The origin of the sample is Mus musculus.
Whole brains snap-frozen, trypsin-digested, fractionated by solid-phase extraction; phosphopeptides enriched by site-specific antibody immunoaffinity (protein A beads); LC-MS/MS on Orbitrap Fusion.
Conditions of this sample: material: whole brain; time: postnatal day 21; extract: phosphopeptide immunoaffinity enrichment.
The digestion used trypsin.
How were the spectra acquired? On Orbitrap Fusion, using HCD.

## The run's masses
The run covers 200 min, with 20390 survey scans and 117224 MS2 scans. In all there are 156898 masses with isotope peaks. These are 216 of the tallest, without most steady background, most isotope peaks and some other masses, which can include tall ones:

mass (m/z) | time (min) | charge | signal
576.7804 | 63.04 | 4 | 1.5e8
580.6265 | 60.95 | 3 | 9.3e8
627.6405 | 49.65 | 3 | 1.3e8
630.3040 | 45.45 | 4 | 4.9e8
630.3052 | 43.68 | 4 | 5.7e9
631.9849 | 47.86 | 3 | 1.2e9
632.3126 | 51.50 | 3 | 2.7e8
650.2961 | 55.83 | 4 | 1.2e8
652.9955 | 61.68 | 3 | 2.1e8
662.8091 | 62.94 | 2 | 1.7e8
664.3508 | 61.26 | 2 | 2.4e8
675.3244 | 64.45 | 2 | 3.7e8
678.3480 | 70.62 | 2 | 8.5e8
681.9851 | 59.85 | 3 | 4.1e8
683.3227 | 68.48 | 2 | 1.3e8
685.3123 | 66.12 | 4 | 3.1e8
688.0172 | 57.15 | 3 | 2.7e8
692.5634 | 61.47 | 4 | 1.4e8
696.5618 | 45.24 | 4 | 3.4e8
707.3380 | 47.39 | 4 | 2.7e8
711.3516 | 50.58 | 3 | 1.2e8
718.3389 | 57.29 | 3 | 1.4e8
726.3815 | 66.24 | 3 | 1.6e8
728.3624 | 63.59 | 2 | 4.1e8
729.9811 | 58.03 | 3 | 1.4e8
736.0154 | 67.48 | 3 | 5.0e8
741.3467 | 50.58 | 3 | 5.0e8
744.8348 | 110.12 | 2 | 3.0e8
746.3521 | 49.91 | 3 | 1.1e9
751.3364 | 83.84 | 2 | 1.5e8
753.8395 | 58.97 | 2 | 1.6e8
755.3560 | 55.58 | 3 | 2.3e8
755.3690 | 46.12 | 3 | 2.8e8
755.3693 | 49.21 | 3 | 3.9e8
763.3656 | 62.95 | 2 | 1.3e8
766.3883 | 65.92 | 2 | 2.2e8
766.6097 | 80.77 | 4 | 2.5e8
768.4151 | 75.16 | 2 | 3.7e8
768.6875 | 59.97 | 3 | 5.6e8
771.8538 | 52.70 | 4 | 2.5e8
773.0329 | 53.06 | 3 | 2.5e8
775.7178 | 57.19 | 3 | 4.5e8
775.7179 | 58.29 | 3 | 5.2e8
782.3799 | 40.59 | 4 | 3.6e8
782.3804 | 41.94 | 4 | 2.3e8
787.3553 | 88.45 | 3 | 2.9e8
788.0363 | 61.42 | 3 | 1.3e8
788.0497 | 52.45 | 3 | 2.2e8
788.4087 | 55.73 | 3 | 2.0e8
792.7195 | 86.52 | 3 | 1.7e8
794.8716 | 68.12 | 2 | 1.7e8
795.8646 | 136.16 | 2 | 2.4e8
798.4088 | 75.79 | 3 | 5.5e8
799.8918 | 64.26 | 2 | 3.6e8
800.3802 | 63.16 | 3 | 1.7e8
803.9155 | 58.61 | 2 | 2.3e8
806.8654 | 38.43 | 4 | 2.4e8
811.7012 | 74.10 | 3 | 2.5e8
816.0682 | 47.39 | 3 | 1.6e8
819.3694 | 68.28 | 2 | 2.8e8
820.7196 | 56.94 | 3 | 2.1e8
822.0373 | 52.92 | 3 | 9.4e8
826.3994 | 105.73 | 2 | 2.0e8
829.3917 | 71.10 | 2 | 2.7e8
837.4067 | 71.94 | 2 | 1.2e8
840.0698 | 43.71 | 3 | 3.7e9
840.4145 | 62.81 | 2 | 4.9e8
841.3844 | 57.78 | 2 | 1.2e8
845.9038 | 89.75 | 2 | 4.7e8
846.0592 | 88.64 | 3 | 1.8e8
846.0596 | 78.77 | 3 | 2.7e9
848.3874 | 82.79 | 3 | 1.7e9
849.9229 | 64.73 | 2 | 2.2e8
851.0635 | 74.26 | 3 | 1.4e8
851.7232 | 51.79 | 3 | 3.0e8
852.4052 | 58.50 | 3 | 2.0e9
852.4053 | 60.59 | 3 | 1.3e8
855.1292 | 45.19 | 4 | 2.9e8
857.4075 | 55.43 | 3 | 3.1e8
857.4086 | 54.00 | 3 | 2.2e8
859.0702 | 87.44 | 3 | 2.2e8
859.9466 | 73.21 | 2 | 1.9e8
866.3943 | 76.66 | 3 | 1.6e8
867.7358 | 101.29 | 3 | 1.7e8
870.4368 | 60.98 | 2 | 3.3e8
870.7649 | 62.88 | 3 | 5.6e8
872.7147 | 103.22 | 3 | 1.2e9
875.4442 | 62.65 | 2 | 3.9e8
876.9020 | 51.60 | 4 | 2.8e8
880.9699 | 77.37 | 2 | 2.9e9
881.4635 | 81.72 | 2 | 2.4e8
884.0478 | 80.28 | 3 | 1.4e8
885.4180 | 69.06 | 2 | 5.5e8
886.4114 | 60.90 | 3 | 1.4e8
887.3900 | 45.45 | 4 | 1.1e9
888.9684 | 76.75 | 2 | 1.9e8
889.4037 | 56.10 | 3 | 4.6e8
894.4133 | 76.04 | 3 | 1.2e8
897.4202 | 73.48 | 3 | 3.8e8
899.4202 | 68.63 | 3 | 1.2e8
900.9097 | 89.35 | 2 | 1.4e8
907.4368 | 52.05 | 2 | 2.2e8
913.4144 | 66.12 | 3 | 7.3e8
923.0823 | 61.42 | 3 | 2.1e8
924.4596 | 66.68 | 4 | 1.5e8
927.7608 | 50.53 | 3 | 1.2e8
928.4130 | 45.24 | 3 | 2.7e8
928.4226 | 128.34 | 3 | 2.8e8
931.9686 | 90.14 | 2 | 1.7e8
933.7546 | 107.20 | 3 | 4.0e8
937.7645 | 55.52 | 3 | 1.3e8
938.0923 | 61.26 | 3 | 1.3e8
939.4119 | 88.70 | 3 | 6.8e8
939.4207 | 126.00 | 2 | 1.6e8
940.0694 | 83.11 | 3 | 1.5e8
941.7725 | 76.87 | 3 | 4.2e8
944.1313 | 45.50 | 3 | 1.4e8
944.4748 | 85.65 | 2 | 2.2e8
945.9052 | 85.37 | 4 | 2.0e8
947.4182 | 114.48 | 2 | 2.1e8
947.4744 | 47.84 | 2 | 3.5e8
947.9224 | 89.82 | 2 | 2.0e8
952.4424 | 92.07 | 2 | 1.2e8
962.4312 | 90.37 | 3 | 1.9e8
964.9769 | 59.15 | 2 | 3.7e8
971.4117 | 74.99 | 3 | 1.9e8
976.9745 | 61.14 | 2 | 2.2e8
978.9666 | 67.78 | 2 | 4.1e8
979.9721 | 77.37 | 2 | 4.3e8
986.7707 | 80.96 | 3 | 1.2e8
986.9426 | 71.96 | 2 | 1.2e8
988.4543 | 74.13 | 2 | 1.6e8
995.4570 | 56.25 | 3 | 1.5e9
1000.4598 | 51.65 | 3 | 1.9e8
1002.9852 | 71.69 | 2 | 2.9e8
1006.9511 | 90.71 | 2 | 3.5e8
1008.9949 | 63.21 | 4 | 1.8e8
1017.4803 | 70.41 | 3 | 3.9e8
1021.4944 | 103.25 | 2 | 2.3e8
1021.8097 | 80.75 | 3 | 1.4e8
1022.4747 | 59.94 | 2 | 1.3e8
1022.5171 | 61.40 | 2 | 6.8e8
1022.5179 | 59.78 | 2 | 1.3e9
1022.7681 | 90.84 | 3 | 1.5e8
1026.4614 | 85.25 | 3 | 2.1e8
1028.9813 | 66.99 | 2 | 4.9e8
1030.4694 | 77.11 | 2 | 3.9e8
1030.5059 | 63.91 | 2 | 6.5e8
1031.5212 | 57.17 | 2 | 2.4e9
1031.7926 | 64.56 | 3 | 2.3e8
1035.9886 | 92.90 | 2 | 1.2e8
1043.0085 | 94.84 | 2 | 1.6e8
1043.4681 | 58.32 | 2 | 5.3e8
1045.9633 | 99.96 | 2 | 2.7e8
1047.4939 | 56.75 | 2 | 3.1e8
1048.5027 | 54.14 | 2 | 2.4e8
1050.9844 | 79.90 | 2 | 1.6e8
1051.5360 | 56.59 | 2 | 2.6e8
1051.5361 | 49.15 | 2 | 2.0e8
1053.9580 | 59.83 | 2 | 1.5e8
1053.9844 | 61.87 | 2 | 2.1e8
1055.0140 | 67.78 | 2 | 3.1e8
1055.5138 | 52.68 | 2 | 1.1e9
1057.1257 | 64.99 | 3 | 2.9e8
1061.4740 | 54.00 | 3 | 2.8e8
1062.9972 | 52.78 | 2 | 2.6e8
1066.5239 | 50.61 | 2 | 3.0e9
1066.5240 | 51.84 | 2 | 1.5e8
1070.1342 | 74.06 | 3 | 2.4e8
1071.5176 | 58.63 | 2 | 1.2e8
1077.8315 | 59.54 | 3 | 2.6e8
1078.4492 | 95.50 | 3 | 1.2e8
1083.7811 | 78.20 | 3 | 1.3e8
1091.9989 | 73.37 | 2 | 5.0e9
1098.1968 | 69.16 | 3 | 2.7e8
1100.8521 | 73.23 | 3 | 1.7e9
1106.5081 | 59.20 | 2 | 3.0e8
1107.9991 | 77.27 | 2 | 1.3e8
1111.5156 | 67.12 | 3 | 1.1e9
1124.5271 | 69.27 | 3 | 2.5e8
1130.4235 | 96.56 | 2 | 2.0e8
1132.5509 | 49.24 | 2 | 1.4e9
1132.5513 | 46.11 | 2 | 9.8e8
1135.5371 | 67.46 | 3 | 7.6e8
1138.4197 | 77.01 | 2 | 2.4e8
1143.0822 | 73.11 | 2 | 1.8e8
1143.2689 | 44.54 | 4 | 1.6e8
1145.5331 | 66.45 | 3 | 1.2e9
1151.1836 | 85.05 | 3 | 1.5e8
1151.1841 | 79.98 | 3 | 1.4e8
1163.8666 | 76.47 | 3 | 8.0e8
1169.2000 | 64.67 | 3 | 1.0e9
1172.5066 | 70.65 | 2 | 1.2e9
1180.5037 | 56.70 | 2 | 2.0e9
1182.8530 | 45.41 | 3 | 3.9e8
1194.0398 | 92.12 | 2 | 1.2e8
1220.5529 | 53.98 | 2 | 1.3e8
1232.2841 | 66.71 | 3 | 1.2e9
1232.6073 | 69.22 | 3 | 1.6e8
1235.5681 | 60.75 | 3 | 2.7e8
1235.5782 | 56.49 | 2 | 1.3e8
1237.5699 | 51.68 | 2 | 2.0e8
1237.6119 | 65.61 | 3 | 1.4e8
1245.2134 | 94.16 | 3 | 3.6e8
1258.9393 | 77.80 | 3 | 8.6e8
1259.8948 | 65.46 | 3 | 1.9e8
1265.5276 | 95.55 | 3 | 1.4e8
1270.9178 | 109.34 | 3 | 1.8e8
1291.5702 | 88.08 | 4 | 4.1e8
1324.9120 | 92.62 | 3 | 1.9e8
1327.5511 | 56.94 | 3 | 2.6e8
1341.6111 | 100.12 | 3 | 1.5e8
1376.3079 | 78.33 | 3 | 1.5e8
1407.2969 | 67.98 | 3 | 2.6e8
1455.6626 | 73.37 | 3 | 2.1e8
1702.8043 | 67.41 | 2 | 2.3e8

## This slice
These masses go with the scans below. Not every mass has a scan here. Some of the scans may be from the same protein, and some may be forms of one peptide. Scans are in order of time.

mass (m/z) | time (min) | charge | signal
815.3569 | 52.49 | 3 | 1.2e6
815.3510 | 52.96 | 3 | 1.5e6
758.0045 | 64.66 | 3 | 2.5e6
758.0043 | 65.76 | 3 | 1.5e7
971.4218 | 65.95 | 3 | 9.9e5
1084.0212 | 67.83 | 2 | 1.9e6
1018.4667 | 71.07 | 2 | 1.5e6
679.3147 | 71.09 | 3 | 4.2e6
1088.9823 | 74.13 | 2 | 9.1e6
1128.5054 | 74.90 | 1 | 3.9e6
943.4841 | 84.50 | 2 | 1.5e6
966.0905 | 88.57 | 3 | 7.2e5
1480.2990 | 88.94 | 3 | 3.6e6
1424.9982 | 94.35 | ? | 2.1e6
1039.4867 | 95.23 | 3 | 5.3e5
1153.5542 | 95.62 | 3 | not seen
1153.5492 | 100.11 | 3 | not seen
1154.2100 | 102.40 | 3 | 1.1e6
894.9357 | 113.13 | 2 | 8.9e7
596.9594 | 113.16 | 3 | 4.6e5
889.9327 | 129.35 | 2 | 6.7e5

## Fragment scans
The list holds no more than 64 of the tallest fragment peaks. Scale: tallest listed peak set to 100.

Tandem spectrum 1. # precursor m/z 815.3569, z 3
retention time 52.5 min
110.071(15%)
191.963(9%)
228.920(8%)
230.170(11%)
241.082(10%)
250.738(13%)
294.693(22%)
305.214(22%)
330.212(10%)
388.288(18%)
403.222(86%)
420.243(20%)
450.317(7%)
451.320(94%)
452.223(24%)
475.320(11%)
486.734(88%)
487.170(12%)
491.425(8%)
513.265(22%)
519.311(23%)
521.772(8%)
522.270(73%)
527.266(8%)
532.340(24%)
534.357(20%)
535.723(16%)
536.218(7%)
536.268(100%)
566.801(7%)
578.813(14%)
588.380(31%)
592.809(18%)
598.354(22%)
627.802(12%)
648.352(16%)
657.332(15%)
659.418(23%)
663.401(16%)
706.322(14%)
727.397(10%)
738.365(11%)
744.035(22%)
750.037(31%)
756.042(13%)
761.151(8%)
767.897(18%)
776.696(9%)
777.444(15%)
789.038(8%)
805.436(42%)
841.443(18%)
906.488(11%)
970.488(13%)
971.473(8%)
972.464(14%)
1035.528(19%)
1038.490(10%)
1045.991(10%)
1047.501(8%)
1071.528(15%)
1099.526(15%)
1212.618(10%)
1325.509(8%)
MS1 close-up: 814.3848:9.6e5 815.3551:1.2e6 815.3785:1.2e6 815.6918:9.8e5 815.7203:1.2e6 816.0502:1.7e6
Call: (tmtpro)-GLGS(ph)S(ph)TDDDSEQEAHK(tmtpro)
Posterior probability: 50%
Next best: (tmtpro)-GLGS(ph)ST(ph)DDDSEQEAHK(tmtpro) (prob. 20%); (tmtpro)-GLGSS(ph)T(ph)DDDSEQEAHK(tmtpro) (prob. 15%); something unlisted (prob. 15%)
Too few site-determining ions to place the modification firmly.
From: Rho GTPase-activating protein 23 (Arhgap23, Q69ZH9)
Fragment matches, taking the likeliest candidate: 110.071 -> imm(H), 294.693 -> y2 2+, 305.214 -> cleaved tag, 330.212 -> y3 2+, 451.320 -> y1, 475.320 -> b2, 532.340 -> b3, 566.801 -> y7 2+, 588.380 -> y2, 659.418 -> y3

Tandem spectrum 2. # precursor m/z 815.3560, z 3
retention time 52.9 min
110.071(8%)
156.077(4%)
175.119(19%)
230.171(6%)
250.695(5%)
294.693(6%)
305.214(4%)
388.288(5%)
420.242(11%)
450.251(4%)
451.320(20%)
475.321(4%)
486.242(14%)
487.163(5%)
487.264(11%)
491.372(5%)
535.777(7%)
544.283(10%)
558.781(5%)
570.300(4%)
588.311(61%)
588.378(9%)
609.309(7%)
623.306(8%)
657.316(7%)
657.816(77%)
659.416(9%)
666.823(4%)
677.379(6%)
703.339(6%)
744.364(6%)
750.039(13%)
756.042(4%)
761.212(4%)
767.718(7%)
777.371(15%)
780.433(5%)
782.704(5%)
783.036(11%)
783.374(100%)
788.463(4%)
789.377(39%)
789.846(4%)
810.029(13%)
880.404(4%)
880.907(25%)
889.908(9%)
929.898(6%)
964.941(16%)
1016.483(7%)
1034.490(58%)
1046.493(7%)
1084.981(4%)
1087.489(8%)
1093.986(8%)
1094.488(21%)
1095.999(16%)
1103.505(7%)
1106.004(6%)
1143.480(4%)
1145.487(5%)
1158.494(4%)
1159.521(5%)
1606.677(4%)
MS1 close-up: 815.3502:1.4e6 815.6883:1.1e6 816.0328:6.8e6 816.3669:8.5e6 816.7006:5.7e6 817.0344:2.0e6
Call: (tmtpro)-GLGS(ph)S(ph)TDDDSEQEAHK(tmtpro)
Posterior probability: 30%
Next best: (tmtpro)-GLGS(ph)STDDDS(ph)EQEAHK(tmtpro) (prob. 20%); (tmtpro)-GLGS(ph)ST(ph)DDDSEQEAHK(tmtpro) (prob. 15%); (tmtpro)-GLGSS(ph)TDDDS(ph)EQEAHK(tmtpro) (prob. 15%); something unlisted (prob. 20%)
Too few site-determining ions to place the modification firmly.
From: Rho GTPase-activating protein 23 (Arhgap23, Q69ZH9), if the peptide is right
Fragment matches, taking the likeliest candidate: 110.071 -> imm(H), 294.693 -> y2 2+, 305.214 -> cleaved tag, 450.251 -> y5-NH3 2+, 451.320 -> y1, 475.321 -> b2, 588.378 -> y2, 659.416 -> y3, 782.704 -> parent-H3PO4 3+, 783.036 -> parent-H3PO4 3+ isotope, 788.463 -> y4

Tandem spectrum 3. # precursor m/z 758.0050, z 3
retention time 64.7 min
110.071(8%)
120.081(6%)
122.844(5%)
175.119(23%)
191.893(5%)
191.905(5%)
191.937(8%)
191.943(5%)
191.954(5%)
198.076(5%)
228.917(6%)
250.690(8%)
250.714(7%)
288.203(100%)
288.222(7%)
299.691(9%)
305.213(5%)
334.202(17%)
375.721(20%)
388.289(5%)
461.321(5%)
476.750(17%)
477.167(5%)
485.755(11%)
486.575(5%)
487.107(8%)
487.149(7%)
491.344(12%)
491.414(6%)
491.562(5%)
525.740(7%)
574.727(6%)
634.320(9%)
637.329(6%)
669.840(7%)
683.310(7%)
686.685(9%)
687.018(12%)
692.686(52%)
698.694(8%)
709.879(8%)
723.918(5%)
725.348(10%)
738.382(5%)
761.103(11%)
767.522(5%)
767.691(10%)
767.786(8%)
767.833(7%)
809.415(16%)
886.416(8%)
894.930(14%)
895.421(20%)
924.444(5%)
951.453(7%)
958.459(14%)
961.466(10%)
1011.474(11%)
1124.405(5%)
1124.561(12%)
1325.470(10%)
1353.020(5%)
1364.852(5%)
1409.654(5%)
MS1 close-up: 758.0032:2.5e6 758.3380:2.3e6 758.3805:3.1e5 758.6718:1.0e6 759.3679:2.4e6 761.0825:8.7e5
Call: (tmtpro)-RHS(ph)TS(ph)DLSDATFSDIR
Posterior probability: 65%
Next best: (tmtpro)-RHS(ph)T(ph)SDLSDATFSDIR (prob. 35%)
Too few site-determining ions to place the modification firmly.
From: Rho GTPase-activating protein 23 (Arhgap23, Q69ZH9)
Fragment matches, taking the likeliest candidate: 110.071 -> imm(H), 120.081 -> imm(F), 175.119 -> y1, 288.203 -> y2, 299.691 -> b2 2+, 305.213 -> cleaved tag, 334.202 -> b3-H3PO4 2+, 461.321 -> b1, 525.740 -> b6-H3PO4 2+, 574.727 -> b6 2+, 637.329 -> y5, 683.310 -> b9-H3PO4 2+, 725.348 -> parent-H3PO4 3+, 738.382 -> y6, 809.415 -> y7, 924.444 -> y8, 1011.474 -> y9, 1124.561 -> y10, 1409.654 -> y13-H3PO4

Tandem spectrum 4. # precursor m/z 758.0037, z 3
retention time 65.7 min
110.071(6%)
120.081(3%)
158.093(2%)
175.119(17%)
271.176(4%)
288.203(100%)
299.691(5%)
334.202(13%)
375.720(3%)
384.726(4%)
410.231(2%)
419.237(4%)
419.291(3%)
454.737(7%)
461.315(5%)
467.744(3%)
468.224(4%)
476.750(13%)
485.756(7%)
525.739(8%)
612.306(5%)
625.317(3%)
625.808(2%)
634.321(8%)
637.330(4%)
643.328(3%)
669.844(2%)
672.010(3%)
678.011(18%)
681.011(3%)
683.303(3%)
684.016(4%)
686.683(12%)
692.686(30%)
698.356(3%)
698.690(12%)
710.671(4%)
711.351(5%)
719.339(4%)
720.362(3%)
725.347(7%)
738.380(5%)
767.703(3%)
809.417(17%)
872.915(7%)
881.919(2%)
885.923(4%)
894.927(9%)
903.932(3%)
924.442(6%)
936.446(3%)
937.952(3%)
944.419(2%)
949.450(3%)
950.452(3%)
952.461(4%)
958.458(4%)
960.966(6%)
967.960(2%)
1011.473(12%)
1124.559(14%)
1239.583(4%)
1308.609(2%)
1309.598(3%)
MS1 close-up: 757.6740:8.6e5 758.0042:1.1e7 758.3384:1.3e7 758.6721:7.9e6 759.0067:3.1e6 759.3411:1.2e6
Call: (tmtpro)-RHS(ph)TS(ph)DLSDATFSDIR
Posterior probability: 95%
From: Rho GTPase-activating protein 23 (Arhgap23, Q69ZH9)
Fragment matches: 110.071 -> imm(H), 120.081 -> imm(F), 158.093 -> y1-NH3, 175.119 -> y1, 271.176 -> y2-NH3, 288.203 -> y2, 299.691 -> b2 2+, 334.202 -> b3-H3PO4 2+, 384.726 -> b4-H3PO4 2+, 461.315 -> b1, 468.224 -> b5-H3PO4 2+, 525.739 -> b6-H3PO4 2+, 637.330 -> y5, 683.303 -> b9-H3PO4 2+, 720.362 -> y6-H2O, 725.347 -> parent-H3PO4 3+, 738.380 -> y6, 809.417 -> y7, 924.442 -> y8, 1011.473 -> y9, 1124.559 -> y10, 1239.583 -> y11, 1308.609 -> y12-H3PO4

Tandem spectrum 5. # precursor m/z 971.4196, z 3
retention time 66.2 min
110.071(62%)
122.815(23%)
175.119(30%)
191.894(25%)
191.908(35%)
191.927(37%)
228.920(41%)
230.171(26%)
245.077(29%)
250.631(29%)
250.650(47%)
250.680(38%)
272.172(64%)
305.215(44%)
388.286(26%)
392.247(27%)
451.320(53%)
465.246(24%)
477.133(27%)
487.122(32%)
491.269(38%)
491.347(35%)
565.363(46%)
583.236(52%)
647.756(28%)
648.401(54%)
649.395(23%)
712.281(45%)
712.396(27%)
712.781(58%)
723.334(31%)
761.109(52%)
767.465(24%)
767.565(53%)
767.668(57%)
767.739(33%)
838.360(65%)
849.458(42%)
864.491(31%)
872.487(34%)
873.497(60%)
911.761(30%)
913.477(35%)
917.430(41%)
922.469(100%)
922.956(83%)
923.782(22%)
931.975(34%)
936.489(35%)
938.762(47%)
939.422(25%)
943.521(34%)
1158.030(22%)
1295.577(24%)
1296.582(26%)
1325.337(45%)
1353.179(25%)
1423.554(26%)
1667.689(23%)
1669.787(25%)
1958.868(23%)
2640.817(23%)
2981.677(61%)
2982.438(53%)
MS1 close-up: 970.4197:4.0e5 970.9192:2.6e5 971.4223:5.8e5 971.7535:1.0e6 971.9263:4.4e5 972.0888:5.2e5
Call: (tmtpro)-C(cam)EEDT(ph)EDEELEAAASHM(ox)NK(tmtpro)
Posterior probability: 99%
From: Transcription factor IIIB 90 kDa subunit (Brf1, Q8CFK2)
Fragment matches: 110.071 -> imm(H), 305.215 -> cleaved tag, 451.320 -> y1, 465.246 -> b1, 565.363 -> y2, 648.401 -> y3-CH4SO, 712.396 -> y3, 723.334 -> b3, 838.360 -> b4, 849.458 -> y4, 872.487 -> y5-CH4SO, 936.489 -> y5, 938.762 -> parent-H3PO4 3+, 1423.554 -> b9-H3PO4

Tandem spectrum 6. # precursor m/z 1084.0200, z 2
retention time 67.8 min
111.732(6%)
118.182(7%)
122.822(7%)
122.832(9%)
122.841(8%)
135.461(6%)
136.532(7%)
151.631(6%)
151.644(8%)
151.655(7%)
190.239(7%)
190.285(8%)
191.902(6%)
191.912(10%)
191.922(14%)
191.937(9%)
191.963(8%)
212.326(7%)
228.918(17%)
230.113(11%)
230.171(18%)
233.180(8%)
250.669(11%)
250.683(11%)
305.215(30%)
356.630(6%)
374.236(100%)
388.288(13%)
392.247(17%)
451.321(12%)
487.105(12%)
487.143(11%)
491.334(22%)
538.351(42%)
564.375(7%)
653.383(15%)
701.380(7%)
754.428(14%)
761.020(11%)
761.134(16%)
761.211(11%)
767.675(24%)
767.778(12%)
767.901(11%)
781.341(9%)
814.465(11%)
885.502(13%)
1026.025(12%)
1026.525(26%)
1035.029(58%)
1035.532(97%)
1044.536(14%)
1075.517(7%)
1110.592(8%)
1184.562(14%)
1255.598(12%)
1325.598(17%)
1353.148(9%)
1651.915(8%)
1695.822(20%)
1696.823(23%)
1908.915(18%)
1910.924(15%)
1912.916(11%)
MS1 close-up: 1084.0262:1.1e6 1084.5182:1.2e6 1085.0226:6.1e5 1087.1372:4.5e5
Call: (tmtpro)-S(ph)PETIAGEEDTDSK(tmtpro)
Posterior probability: 95%
From: Teashirt homolog 2 (Tshz2, Q68FE9)
Fragment matches: 305.215 -> cleaved tag, 451.321 -> y1, 538.351 -> y2, 653.383 -> y3, 701.380 -> b4-H3PO4, 754.428 -> y4, 781.341 -> b4-H2O, 814.465 -> b5-H3PO4, 885.502 -> b6-H3PO4, 1035.029 -> parent-H3PO4 2+, 1035.532 -> parent-H3PO4 2+ isotope, 1184.562 -> y8, 1255.598 -> y9, 1695.822 -> y13, 1696.823 -> y13 isotope

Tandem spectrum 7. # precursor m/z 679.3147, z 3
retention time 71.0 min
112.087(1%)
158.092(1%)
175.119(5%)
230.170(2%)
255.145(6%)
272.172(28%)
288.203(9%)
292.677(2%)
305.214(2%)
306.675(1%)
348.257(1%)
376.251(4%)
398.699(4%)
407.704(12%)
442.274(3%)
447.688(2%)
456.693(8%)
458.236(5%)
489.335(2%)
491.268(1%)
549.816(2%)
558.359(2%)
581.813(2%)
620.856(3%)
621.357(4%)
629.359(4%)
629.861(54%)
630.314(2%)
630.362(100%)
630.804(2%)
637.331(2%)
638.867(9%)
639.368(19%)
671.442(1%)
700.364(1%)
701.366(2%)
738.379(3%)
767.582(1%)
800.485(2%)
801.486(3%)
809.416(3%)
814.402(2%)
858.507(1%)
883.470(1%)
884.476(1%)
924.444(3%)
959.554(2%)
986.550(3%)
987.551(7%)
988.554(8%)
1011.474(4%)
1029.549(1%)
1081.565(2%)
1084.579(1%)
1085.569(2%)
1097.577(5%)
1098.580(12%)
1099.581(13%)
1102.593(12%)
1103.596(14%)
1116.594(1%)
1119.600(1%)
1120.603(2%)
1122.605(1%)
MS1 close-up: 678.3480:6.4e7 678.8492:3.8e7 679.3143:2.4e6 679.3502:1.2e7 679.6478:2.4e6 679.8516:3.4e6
Relative to scan 4, the neutral mass is about 236.07 Da lighter. Recurring here: that scan's y1, y2, y5, y6, y7, y8 and y9.
Call: (tmtpro)-HS(ph)TSDLSDATFSDIR
Posterior probability: 55%
Next best: (tmtpro)-HST(ph)SDLSDATFSDIR (prob. 25%); (tmtpro)-HSTS(ph)DLSDATFSDIR (prob. 5%)
Too few site-determining ions to place the modification firmly.
From: Rho GTPase-activating protein 23 (Arhgap23, Q69ZH9)
Fragment matches, taking the likeliest candidate: 112.087 -> imm(R-NH3), 158.092 -> y1-NH3, 175.119 -> y1, 288.203 -> y2, 305.214 -> cleaved tag, 306.675 -> b3-H3PO4 2+, 407.704 -> b5-H3PO4 2+, 442.274 -> b1, 447.688 -> b5-H2O 2+, 456.693 -> b5 2+, 637.331 -> y5, 738.379 -> y6, 809.416 -> y7, 814.402 -> b5-H3PO4, 924.444 -> y8, 1011.474 -> y9

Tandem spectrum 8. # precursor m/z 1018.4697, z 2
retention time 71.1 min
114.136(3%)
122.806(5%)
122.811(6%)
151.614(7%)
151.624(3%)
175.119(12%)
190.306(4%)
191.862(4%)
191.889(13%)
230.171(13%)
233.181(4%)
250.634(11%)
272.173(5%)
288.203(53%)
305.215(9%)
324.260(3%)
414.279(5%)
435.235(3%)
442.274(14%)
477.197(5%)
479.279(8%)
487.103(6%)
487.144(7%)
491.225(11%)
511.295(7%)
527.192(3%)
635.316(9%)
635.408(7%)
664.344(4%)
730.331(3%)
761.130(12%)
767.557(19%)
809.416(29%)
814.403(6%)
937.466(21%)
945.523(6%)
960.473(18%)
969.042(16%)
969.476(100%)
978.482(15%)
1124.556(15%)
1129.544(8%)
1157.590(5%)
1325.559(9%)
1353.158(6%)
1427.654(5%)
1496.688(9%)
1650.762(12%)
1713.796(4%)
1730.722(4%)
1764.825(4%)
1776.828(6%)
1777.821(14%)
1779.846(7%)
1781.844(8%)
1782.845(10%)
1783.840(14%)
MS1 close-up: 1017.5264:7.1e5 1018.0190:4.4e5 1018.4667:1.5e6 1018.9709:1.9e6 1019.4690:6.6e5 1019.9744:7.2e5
Compared with scan 4, this peptide measures about 236.06 Da lighter. The peaks in common include that scan's y1, y2, y7 and y10.
Call: (tmtpro)-HS(ph)TSDLSDATFSDIR
Posterior probability: 85%
Next best: (tmtpro)-HSTS(ph)DLSDATFSDIR (prob. 5%)
Too few site-determining ions to place the modification firmly.
From: Rho GTPase-activating protein 23 (Arhgap23, Q69ZH9)
Fragment matches, taking the likeliest candidate: 175.119 -> y1, 288.203 -> y2, 305.215 -> cleaved tag, 414.279 -> a1, 442.274 -> b1, 511.295 -> b2-H3PO4, 809.416 -> y7, 814.403 -> b5-H3PO4, 969.476 -> parent-H3PO4 2+, 1124.556 -> y10, 1129.544 -> b8-H3PO4, 1427.654 -> y13, 1496.688 -> y14-H3PO4, 1650.762 -> b13-H3PO4, 1730.722 -> b13-H2O

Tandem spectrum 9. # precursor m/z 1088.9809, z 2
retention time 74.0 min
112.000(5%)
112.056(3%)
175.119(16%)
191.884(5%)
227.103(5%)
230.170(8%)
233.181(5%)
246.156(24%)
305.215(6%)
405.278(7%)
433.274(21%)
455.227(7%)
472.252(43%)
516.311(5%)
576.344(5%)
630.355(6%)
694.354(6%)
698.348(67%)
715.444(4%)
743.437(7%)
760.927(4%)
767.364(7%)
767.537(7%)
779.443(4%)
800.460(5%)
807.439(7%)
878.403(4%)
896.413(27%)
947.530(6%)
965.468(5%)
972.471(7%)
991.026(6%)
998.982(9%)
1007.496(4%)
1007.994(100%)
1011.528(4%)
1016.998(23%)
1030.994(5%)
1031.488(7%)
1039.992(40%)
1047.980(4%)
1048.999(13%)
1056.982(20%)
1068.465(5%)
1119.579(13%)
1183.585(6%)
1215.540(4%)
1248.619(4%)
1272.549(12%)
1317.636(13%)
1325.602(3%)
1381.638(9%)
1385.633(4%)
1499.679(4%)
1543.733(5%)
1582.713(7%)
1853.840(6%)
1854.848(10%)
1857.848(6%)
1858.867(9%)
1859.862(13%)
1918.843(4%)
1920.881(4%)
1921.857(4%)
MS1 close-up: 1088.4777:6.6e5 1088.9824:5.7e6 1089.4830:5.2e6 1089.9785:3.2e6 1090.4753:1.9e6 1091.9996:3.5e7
Call: (tmtpro)-QM(ox)NLGFGDES(ph)PEPEAR
Posterior probability: 99%
From: Rho GTPase-activating protein 23 (Arhgap23, Q69ZH9)
Fragment matches: 175.119 -> y1, 227.103 -> internal PE, 246.156 -> y2, 305.215 -> cleaved tag, 405.278 -> a1, 433.274 -> b1, 455.227 -> y4-NH3, 472.252 -> y4, 516.311 -> b2-CH4SO, 630.355 -> b3-CH4SO, 694.354 -> b3, 698.348 -> y6, 743.437 -> b4-CH4SO, 767.364 -> y7-H3PO4, 779.443 -> a4, 800.460 -> b5-CH4SO, 807.439 -> b4, 896.413 -> y8-H3PO4, 947.530 -> b6-CH4SO, 1011.528 -> b6, 1039.992 -> parent-H3PO4 2+, 1056.982 -> parent-CH4SO 2+, 1068.465 -> y10-H3PO4, 1119.579 -> b8-CH4SO, 1183.585 -> b8, 1215.540 -> y11-H3PO4, 1248.619 -> b9-CH4SO, 1272.549 -> y12-H3PO4, 1381.638 -> b10-H3PO4, 1385.633 -> y13-H3PO4, 1499.679 -> y14-H3PO4

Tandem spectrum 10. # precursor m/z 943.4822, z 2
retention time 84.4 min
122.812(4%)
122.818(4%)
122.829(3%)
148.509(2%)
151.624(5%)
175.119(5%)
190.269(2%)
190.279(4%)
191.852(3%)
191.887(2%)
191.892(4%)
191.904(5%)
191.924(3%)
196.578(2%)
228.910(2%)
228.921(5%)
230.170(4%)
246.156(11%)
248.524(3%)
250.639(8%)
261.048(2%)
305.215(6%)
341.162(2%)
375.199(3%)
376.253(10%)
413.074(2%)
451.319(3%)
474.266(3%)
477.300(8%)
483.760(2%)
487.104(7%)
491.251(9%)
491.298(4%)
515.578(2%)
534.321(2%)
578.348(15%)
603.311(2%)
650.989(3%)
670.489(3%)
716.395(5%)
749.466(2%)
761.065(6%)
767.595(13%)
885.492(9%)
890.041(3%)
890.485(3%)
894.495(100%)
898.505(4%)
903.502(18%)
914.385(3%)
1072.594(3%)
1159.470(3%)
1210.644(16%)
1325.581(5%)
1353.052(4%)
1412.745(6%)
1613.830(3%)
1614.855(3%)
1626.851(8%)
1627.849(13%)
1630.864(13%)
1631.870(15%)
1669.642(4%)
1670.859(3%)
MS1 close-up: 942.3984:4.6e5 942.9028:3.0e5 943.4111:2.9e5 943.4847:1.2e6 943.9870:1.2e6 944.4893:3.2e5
Call: (tmtpro)-ATTPSQLS(ph)IEVEAR
Posterior probability: 98%
From: NHS-like protein 2 (Nhsl2, B1AXH1)
Fragment matches: 175.119 -> y1, 246.156 -> y2, 305.215 -> cleaved tag, 375.199 -> y3, 376.253 -> b1, 474.266 -> y4, 477.300 -> b2, 578.348 -> b3, 603.311 -> y5, 716.395 -> y6, 890.485 -> b6, 894.495 -> parent-H3PO4 2+, 898.505 -> y8-H3PO4, 1072.594 -> b8-H3PO4, 1210.644 -> y11-H3PO4, 1412.745 -> y13-H3PO4

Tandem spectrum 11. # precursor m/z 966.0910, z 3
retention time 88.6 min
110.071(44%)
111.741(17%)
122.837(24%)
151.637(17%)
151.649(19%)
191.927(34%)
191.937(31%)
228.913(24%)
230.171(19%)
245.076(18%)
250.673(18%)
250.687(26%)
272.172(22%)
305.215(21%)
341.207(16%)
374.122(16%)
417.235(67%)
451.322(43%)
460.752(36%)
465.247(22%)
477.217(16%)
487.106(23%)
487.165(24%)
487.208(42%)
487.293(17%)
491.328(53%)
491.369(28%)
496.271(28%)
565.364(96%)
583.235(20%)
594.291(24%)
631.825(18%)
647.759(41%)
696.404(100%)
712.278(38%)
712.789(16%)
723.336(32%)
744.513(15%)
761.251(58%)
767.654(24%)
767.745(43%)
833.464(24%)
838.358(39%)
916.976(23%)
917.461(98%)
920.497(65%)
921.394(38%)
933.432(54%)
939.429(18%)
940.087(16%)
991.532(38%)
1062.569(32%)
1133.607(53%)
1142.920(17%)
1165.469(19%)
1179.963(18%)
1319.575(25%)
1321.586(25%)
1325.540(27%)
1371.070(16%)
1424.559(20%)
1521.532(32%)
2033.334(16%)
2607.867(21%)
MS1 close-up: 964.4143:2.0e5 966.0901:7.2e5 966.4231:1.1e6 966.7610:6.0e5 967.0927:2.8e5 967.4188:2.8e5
Against scan 5, this peptide measures about 15.99 Da lighter. Recurring here: scan 5's b1, b3, b4, y1 and y2. Shifted by that mass: scan 5's y3 to 696.404, y4 to 833.464, y5 to 920.497.
Call: (tmtpro)-C(cam)EEDT(ph)EDEELEAAASHMNK(tmtpro)
Posterior probability: 99%
From: Transcription factor IIIB 90 kDa subunit (Brf1, Q8CFK2)
Fragment matches: 110.071 -> imm(H), 245.076 -> internal ED, 305.215 -> cleaved tag, 374.122 -> internal EED, 417.235 -> y4 2+, 451.322 -> y1, 460.752 -> y5 2+, 465.247 -> b1, 487.208 -> internal DEEL, 496.271 -> y6 2+, 565.364 -> y2, 594.291 -> b2, 631.825 -> y9 2+, 696.404 -> y3, 723.336 -> b3, 833.464 -> y4, 838.358 -> b4, 920.497 -> y5, 921.394 -> b5-H3PO4, 933.432 -> parent-H3PO4 3+, 991.532 -> y6, 1062.569 -> y7, 1133.607 -> y8, 1165.469 -> b7-H3PO4, 1521.532 -> b9

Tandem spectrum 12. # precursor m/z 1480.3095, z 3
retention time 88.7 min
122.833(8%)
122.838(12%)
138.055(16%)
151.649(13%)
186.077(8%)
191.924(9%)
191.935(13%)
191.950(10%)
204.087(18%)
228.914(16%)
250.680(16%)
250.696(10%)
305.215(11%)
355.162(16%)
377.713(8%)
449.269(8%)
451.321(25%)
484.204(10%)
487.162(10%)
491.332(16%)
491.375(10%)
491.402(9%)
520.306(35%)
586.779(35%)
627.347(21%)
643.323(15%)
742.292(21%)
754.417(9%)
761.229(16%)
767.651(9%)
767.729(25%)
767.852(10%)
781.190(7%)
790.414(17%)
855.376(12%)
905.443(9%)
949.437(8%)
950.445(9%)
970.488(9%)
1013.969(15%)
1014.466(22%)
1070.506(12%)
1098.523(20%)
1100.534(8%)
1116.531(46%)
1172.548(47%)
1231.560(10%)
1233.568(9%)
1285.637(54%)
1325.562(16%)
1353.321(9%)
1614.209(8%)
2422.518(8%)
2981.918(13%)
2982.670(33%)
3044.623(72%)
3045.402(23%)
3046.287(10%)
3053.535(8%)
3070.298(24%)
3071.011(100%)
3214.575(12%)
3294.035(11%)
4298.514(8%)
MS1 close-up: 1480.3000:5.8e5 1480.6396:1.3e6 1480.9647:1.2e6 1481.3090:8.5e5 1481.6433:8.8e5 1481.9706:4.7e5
Call: (tmtpro)-EEEEEEEDSGSVAQHQSSNDTGTDEELET(ph)GPEQK(tmtpro) isolated at M+1
Posterior probability: 30%
Next best: something unlisted (prob. 70%)
From: Teashirt homolog 2 (Tshz2, Q68FE9), if the peptide is right
Fragment matches: 305.215 -> cleaved tag, 451.321 -> y1, 586.779 -> y7 2+, 643.323 -> y8 2+, 1172.548 -> y7, 1285.637 -> y8

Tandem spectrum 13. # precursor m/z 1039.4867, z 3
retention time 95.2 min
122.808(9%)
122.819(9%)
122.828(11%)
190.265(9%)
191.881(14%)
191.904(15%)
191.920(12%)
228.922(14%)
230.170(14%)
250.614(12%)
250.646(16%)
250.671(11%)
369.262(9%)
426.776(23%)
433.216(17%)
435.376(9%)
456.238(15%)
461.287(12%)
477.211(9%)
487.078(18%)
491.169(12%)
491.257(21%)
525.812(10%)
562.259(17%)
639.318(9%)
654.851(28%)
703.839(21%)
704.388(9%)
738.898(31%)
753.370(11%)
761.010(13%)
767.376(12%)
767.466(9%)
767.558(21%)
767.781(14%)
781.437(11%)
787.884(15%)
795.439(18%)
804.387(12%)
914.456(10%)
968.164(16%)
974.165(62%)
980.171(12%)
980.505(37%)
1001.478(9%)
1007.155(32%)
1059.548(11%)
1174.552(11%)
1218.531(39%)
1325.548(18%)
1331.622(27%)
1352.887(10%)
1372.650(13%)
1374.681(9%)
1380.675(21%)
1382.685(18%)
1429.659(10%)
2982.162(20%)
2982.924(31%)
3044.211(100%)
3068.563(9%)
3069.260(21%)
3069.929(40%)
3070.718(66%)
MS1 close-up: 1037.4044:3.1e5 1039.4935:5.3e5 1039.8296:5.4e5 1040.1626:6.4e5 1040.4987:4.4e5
Call: (tmtpro)-K(tmtpro)DS(ph)EEEVS(ph)LLGNQDIEEGNSR
Posterior probability: 99%
From: V-type proton ATPase 116 kDa subunit a 2 (Atp6v0a2, P15920)
Fragment matches: 369.262 -> b1 2+, 426.776 -> b2 2+, 433.216 -> y4, 461.287 -> b3-H3PO4 2+, 525.812 -> b4-H3PO4 2+, 562.259 -> y5, 639.318 -> b5 2+, 654.851 -> b6-H3PO4 2+, 703.839 -> b6 2+, 704.388 -> b7-H3PO4 2+, 753.370 -> b7 2+, 787.884 -> b8-H3PO4 2+, 804.387 -> y7, 1218.531 -> y11, 1331.622 -> y12

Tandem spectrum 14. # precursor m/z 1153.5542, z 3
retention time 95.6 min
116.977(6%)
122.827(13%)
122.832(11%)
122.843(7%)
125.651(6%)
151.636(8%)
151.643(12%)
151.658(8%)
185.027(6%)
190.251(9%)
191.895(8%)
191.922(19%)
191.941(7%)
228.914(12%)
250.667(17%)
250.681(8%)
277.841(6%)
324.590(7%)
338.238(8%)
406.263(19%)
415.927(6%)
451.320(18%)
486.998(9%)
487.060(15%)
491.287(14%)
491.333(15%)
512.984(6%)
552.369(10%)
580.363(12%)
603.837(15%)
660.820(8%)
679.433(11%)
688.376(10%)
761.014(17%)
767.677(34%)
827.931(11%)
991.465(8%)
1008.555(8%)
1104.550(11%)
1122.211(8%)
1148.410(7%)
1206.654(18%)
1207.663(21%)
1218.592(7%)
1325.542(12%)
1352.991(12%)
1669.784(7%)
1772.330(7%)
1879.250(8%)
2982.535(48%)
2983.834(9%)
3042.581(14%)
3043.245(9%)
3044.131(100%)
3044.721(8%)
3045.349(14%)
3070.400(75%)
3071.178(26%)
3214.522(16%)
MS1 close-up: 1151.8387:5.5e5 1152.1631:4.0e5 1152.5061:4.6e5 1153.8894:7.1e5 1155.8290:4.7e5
Call: (tmtpro)-TPDSNGDLDTGSELGPGS(ph)PAPTAEEVEK(tmtpro)
Posterior probability: 75%
Next best: (tmtpro)-TPDSNGDLDTGS(ph)ELGPGSPAPTAEEVEK(tmtpro) (prob. 10%)
Too few site-determining ions to place the modification firmly.
From: Sphingomyelin synthase-related protein 1 (Samd8, Q9DA37)
Fragment matches, taking the likeliest candidate: 406.263 -> b1, 451.320 -> y1, 580.363 -> y2, 603.837 -> y8 2+, 679.433 -> y3, 827.931 -> y14-H3PO4 2+, 991.465 -> b7, 1008.555 -> y6, 1104.550 -> b8, 1206.654 -> y8, 1207.663 -> y8 isotope

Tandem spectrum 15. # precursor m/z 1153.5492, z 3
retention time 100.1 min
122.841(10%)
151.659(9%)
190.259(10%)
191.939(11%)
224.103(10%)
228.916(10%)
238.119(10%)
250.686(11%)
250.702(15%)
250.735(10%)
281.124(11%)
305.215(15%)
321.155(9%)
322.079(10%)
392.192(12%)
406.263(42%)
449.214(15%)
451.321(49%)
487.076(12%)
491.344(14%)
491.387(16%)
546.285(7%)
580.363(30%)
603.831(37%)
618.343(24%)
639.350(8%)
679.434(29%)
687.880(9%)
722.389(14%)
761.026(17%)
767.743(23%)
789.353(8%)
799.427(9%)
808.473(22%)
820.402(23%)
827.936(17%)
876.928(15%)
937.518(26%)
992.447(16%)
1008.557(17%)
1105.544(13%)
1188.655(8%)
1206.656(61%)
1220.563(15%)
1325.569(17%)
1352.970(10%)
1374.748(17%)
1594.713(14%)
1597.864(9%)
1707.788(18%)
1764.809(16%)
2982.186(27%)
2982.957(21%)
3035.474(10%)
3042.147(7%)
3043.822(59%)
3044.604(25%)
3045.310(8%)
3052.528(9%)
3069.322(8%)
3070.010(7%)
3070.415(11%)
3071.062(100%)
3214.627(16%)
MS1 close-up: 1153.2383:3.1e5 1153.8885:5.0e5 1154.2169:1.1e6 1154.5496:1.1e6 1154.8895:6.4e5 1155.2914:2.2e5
Call: (tmtpro)-TPDSNGDLDTGSELGPGS(ph)PAPTAEEVEK(tmtpro)
Posterior probability: 95%
From: Sphingomyelin synthase-related protein 1 (Samd8, Q9DA37)
Fragment matches: 305.215 -> cleaved tag, 322.079 -> internal PGS(ph), 406.263 -> b1, 451.321 -> y1, 580.363 -> y2, 603.831 -> y8 2+, 618.343 -> b3, 639.350 -> y9 2+, 679.434 -> y3, 687.880 -> y10 2+, 722.389 -> y11-H3PO4 2+, 799.427 -> y13-H3PO4 2+, 808.473 -> y4, 827.936 -> y14-H3PO4 2+, 876.928 -> y14 2+, 937.518 -> y5, 1008.557 -> y6, 1188.655 -> y8-H2O, 1206.656 -> y8, 1374.748 -> y10

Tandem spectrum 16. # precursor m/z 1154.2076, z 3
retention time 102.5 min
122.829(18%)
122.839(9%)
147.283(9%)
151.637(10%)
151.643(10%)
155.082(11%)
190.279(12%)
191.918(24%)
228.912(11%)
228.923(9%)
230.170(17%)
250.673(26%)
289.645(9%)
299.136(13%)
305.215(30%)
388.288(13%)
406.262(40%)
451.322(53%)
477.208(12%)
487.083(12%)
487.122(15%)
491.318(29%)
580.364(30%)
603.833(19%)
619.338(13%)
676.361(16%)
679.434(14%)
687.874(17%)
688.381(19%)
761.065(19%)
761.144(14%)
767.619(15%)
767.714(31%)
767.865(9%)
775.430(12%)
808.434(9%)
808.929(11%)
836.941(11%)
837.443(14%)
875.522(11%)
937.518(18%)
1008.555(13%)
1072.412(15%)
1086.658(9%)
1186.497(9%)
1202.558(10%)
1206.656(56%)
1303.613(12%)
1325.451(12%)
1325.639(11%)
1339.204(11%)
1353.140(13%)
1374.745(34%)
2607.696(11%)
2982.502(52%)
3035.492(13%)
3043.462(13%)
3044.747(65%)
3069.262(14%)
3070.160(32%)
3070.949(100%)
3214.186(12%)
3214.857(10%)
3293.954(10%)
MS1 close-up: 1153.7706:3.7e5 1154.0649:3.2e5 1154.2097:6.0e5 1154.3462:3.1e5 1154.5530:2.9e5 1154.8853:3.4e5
Call: (tmtpro)-TPDS(ph)N(deam)GDLDTGSELGPGSPAPTAEEVEK(tmtpro) isolated at M+1
Posterior probability: 90%
From: Sphingomyelin synthase-related protein 1 (Samd8, Q9DA37)
Fragment matches: 299.136 -> internal GPGS, 305.215 -> cleaved tag, 406.262 -> b1, 451.322 -> y1, 580.364 -> y2, 603.833 -> y8 2+, 679.434 -> y3, 687.874 -> y10 2+, 688.381 -> y10 2+ isotope, 808.434 -> y13 2+, 808.929 -> y13 2+ isotope, 836.941 -> y14 2+, 837.443 -> y14 2+ isotope, 937.518 -> y5, 1008.555 -> y6, 1072.412 -> b7, 1202.558 -> b9-H3PO4, 1206.656 -> y8, 1303.613 -> b10-H3PO4, 1374.745 -> y10

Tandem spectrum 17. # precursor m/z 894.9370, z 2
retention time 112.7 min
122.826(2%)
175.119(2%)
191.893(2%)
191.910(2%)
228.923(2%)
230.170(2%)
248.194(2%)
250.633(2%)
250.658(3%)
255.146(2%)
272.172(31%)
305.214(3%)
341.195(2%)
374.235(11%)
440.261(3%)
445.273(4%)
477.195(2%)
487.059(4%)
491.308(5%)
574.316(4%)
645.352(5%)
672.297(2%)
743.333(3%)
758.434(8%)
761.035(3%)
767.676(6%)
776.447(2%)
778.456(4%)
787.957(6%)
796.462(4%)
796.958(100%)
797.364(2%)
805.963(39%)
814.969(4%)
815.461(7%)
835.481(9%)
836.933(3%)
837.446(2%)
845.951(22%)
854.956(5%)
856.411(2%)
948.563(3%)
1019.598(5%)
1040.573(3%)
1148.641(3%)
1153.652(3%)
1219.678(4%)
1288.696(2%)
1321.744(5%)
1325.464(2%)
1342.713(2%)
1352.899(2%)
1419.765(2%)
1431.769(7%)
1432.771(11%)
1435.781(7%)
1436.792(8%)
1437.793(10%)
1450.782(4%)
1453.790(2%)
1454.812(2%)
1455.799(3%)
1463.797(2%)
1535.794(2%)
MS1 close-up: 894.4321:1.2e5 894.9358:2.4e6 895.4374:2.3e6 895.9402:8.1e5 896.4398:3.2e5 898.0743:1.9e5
Call: (tmtpro)-S(ph)AEALGPGALVS(ph)PR
Posterior probability: 99%
From: Rho GTPase-activating protein 23 (Arhgap23, Q69ZH9)
Fragment matches: 175.119 -> y1, 255.146 -> y2-NH3, 272.172 -> y2, 305.214 -> cleaved tag, 341.195 -> y3-H3PO4, 440.261 -> y4-H3PO4, 445.273 -> b2-H3PO4, 574.316 -> b3-H3PO4, 645.352 -> b4-H3PO4, 672.297 -> b3, 743.333 -> b4, 758.434 -> b5-H3PO4, 778.456 -> y8-H3PO4, 815.461 -> b6-H3PO4, 835.481 -> y9-H3PO4, 845.951 -> parent-H3PO4 2+, 856.411 -> b5, 948.563 -> y10-H3PO4, 1019.598 -> y11-H3PO4, 1040.573 -> b9-H3PO4, 1148.641 -> y12-H3PO4, 1153.652 -> b10-H3PO4, 1219.678 -> y13-H3PO4

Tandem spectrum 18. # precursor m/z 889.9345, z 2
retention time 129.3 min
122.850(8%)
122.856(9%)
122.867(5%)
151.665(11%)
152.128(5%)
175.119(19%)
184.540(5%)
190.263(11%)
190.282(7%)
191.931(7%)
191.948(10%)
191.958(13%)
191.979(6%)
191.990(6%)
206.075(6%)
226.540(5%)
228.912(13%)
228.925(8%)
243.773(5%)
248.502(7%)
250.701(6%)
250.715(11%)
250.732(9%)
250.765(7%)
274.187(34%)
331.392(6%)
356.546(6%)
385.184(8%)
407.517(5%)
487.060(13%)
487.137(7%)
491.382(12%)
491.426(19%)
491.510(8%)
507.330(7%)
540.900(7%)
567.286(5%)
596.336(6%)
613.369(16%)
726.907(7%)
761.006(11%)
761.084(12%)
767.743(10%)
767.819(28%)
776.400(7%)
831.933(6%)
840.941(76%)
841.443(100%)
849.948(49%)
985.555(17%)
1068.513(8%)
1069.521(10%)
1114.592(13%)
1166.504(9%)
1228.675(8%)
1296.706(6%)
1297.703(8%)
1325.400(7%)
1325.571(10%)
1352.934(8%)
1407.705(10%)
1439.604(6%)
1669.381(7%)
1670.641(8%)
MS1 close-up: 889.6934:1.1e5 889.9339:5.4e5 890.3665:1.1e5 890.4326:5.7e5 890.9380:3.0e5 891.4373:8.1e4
Call: (ac)-ADRS(ph)LEGMALPLEVR
Posterior probability: 99%
From: Disco interacting protein 2 homolog C (Dip2c, E9PWR4)
Fragment matches: 175.119 -> y1, 274.187 -> y2, 385.184 -> b3, 567.286 -> b5-H3PO4, 613.369 -> y5, 726.907 -> y13-H3PO4 2+, 840.941 -> parent-H3PO4 2+, 841.443 -> parent-H3PO4 2+ isotope, 985.555 -> y9, 1068.513 -> b10-H3PO4, 1069.521 -> b10-H3PO4 isotope, 1114.592 -> y10, 1166.504 -> b10, 1296.706 -> y12-H3PO4, 1297.703 -> y12-H3PO4 isotope, 1407.705 -> b13-H3PO4

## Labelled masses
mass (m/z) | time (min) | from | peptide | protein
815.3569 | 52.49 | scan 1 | (tmtpro)-GLGS(ph)S(ph)TDDDSEQEAHK(tmtpro) (site uncertain) | Arhgap23
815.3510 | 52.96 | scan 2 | (tmtpro)-GLGS(ph)S(ph)TDDDSEQEAHK(tmtpro) (only a guess) | Arhgap23, if the peptide is right
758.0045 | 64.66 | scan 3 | (tmtpro)-RHS(ph)TS(ph)DLSDATFSDIR (site uncertain) | Arhgap23
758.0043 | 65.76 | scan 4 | (tmtpro)-RHS(ph)TS(ph)DLSDATFSDIR | Arhgap23
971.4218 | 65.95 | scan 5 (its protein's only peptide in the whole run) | (tmtpro)-C(cam)EEDT(ph)EDEELEAAASHM(ox)NK(tmtpro) | Brf1 (rests on one peptide)
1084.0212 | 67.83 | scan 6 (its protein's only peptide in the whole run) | (tmtpro)-S(ph)PETIAGEEDTDSK(tmtpro) | Tshz2 (rests on one peptide)
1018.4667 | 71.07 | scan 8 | (tmtpro)-HS(ph)TSDLSDATFSDIR (site uncertain) | Arhgap23
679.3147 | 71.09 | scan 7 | (tmtpro)-HS(ph)TSDLSDATFSDIR (site uncertain) | Arhgap23
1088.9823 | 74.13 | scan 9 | (tmtpro)-QM(ox)NLGFGDES(ph)PEPEAR | Arhgap23
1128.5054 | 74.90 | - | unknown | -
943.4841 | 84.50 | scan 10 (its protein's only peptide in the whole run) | (tmtpro)-ATTPSQLS(ph)IEVEAR | Nhsl2 (rests on one peptide)
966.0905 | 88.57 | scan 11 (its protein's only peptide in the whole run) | (tmtpro)-C(cam)EEDT(ph)EDEELEAAASHMNK(tmtpro) | Brf1 (rests on one peptide)
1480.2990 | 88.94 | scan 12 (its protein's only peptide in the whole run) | (tmtpro)-EEEEEEEDSGSVAQHQSSNDTGTDEELET(ph)GPEQK(tmtpro) isolated at M+1 (only a guess) | Tshz2, if the peptide is right (rests on one peptide)
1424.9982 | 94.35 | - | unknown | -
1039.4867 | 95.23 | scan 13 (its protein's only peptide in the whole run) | (tmtpro)-K(tmtpro)DS(ph)EEEVS(ph)LLGNQDIEEGNSR | Atp6v0a2 (rests on one peptide)
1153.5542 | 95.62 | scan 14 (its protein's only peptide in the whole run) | (tmtpro)-TPDSNGDLDTGSELGPGS(ph)PAPTAEEVEK(tmtpro) (site uncertain) | Samd8 (rests on one peptide)
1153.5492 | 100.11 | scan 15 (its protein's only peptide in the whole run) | (tmtpro)-TPDSNGDLDTGSELGPGS(ph)PAPTAEEVEK(tmtpro) | Samd8 (rests on one peptide)
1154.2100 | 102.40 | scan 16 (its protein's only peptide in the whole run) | (tmtpro)-TPDS(ph)N(deam)GDLDTGSELGPGSPAPTAEEVEK(tmtpro) isolated at M+1 | Samd8 (rests on one peptide)
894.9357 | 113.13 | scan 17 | (tmtpro)-S(ph)AEALGPGALVS(ph)PR | Arhgap23
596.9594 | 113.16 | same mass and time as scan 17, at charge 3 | (tmtpro)-S(ph)AEALGPGALVS(ph)PR | Arhgap23
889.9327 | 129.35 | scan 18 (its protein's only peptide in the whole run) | (ac)-ADRS(ph)LEGMALPLEVR | Dip2c (rests on one peptide)

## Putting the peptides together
- Scans 1, 3, 4, 7, 8, 9 and 17: 5 peptides of Rho GTPase-activating protein 23 (Arhgap23, Q69ZH9). These scans cover residues 361-374, 506-521, 671-686 and 1180-1195 of its 1483 residues. Scan 2 may belong here too.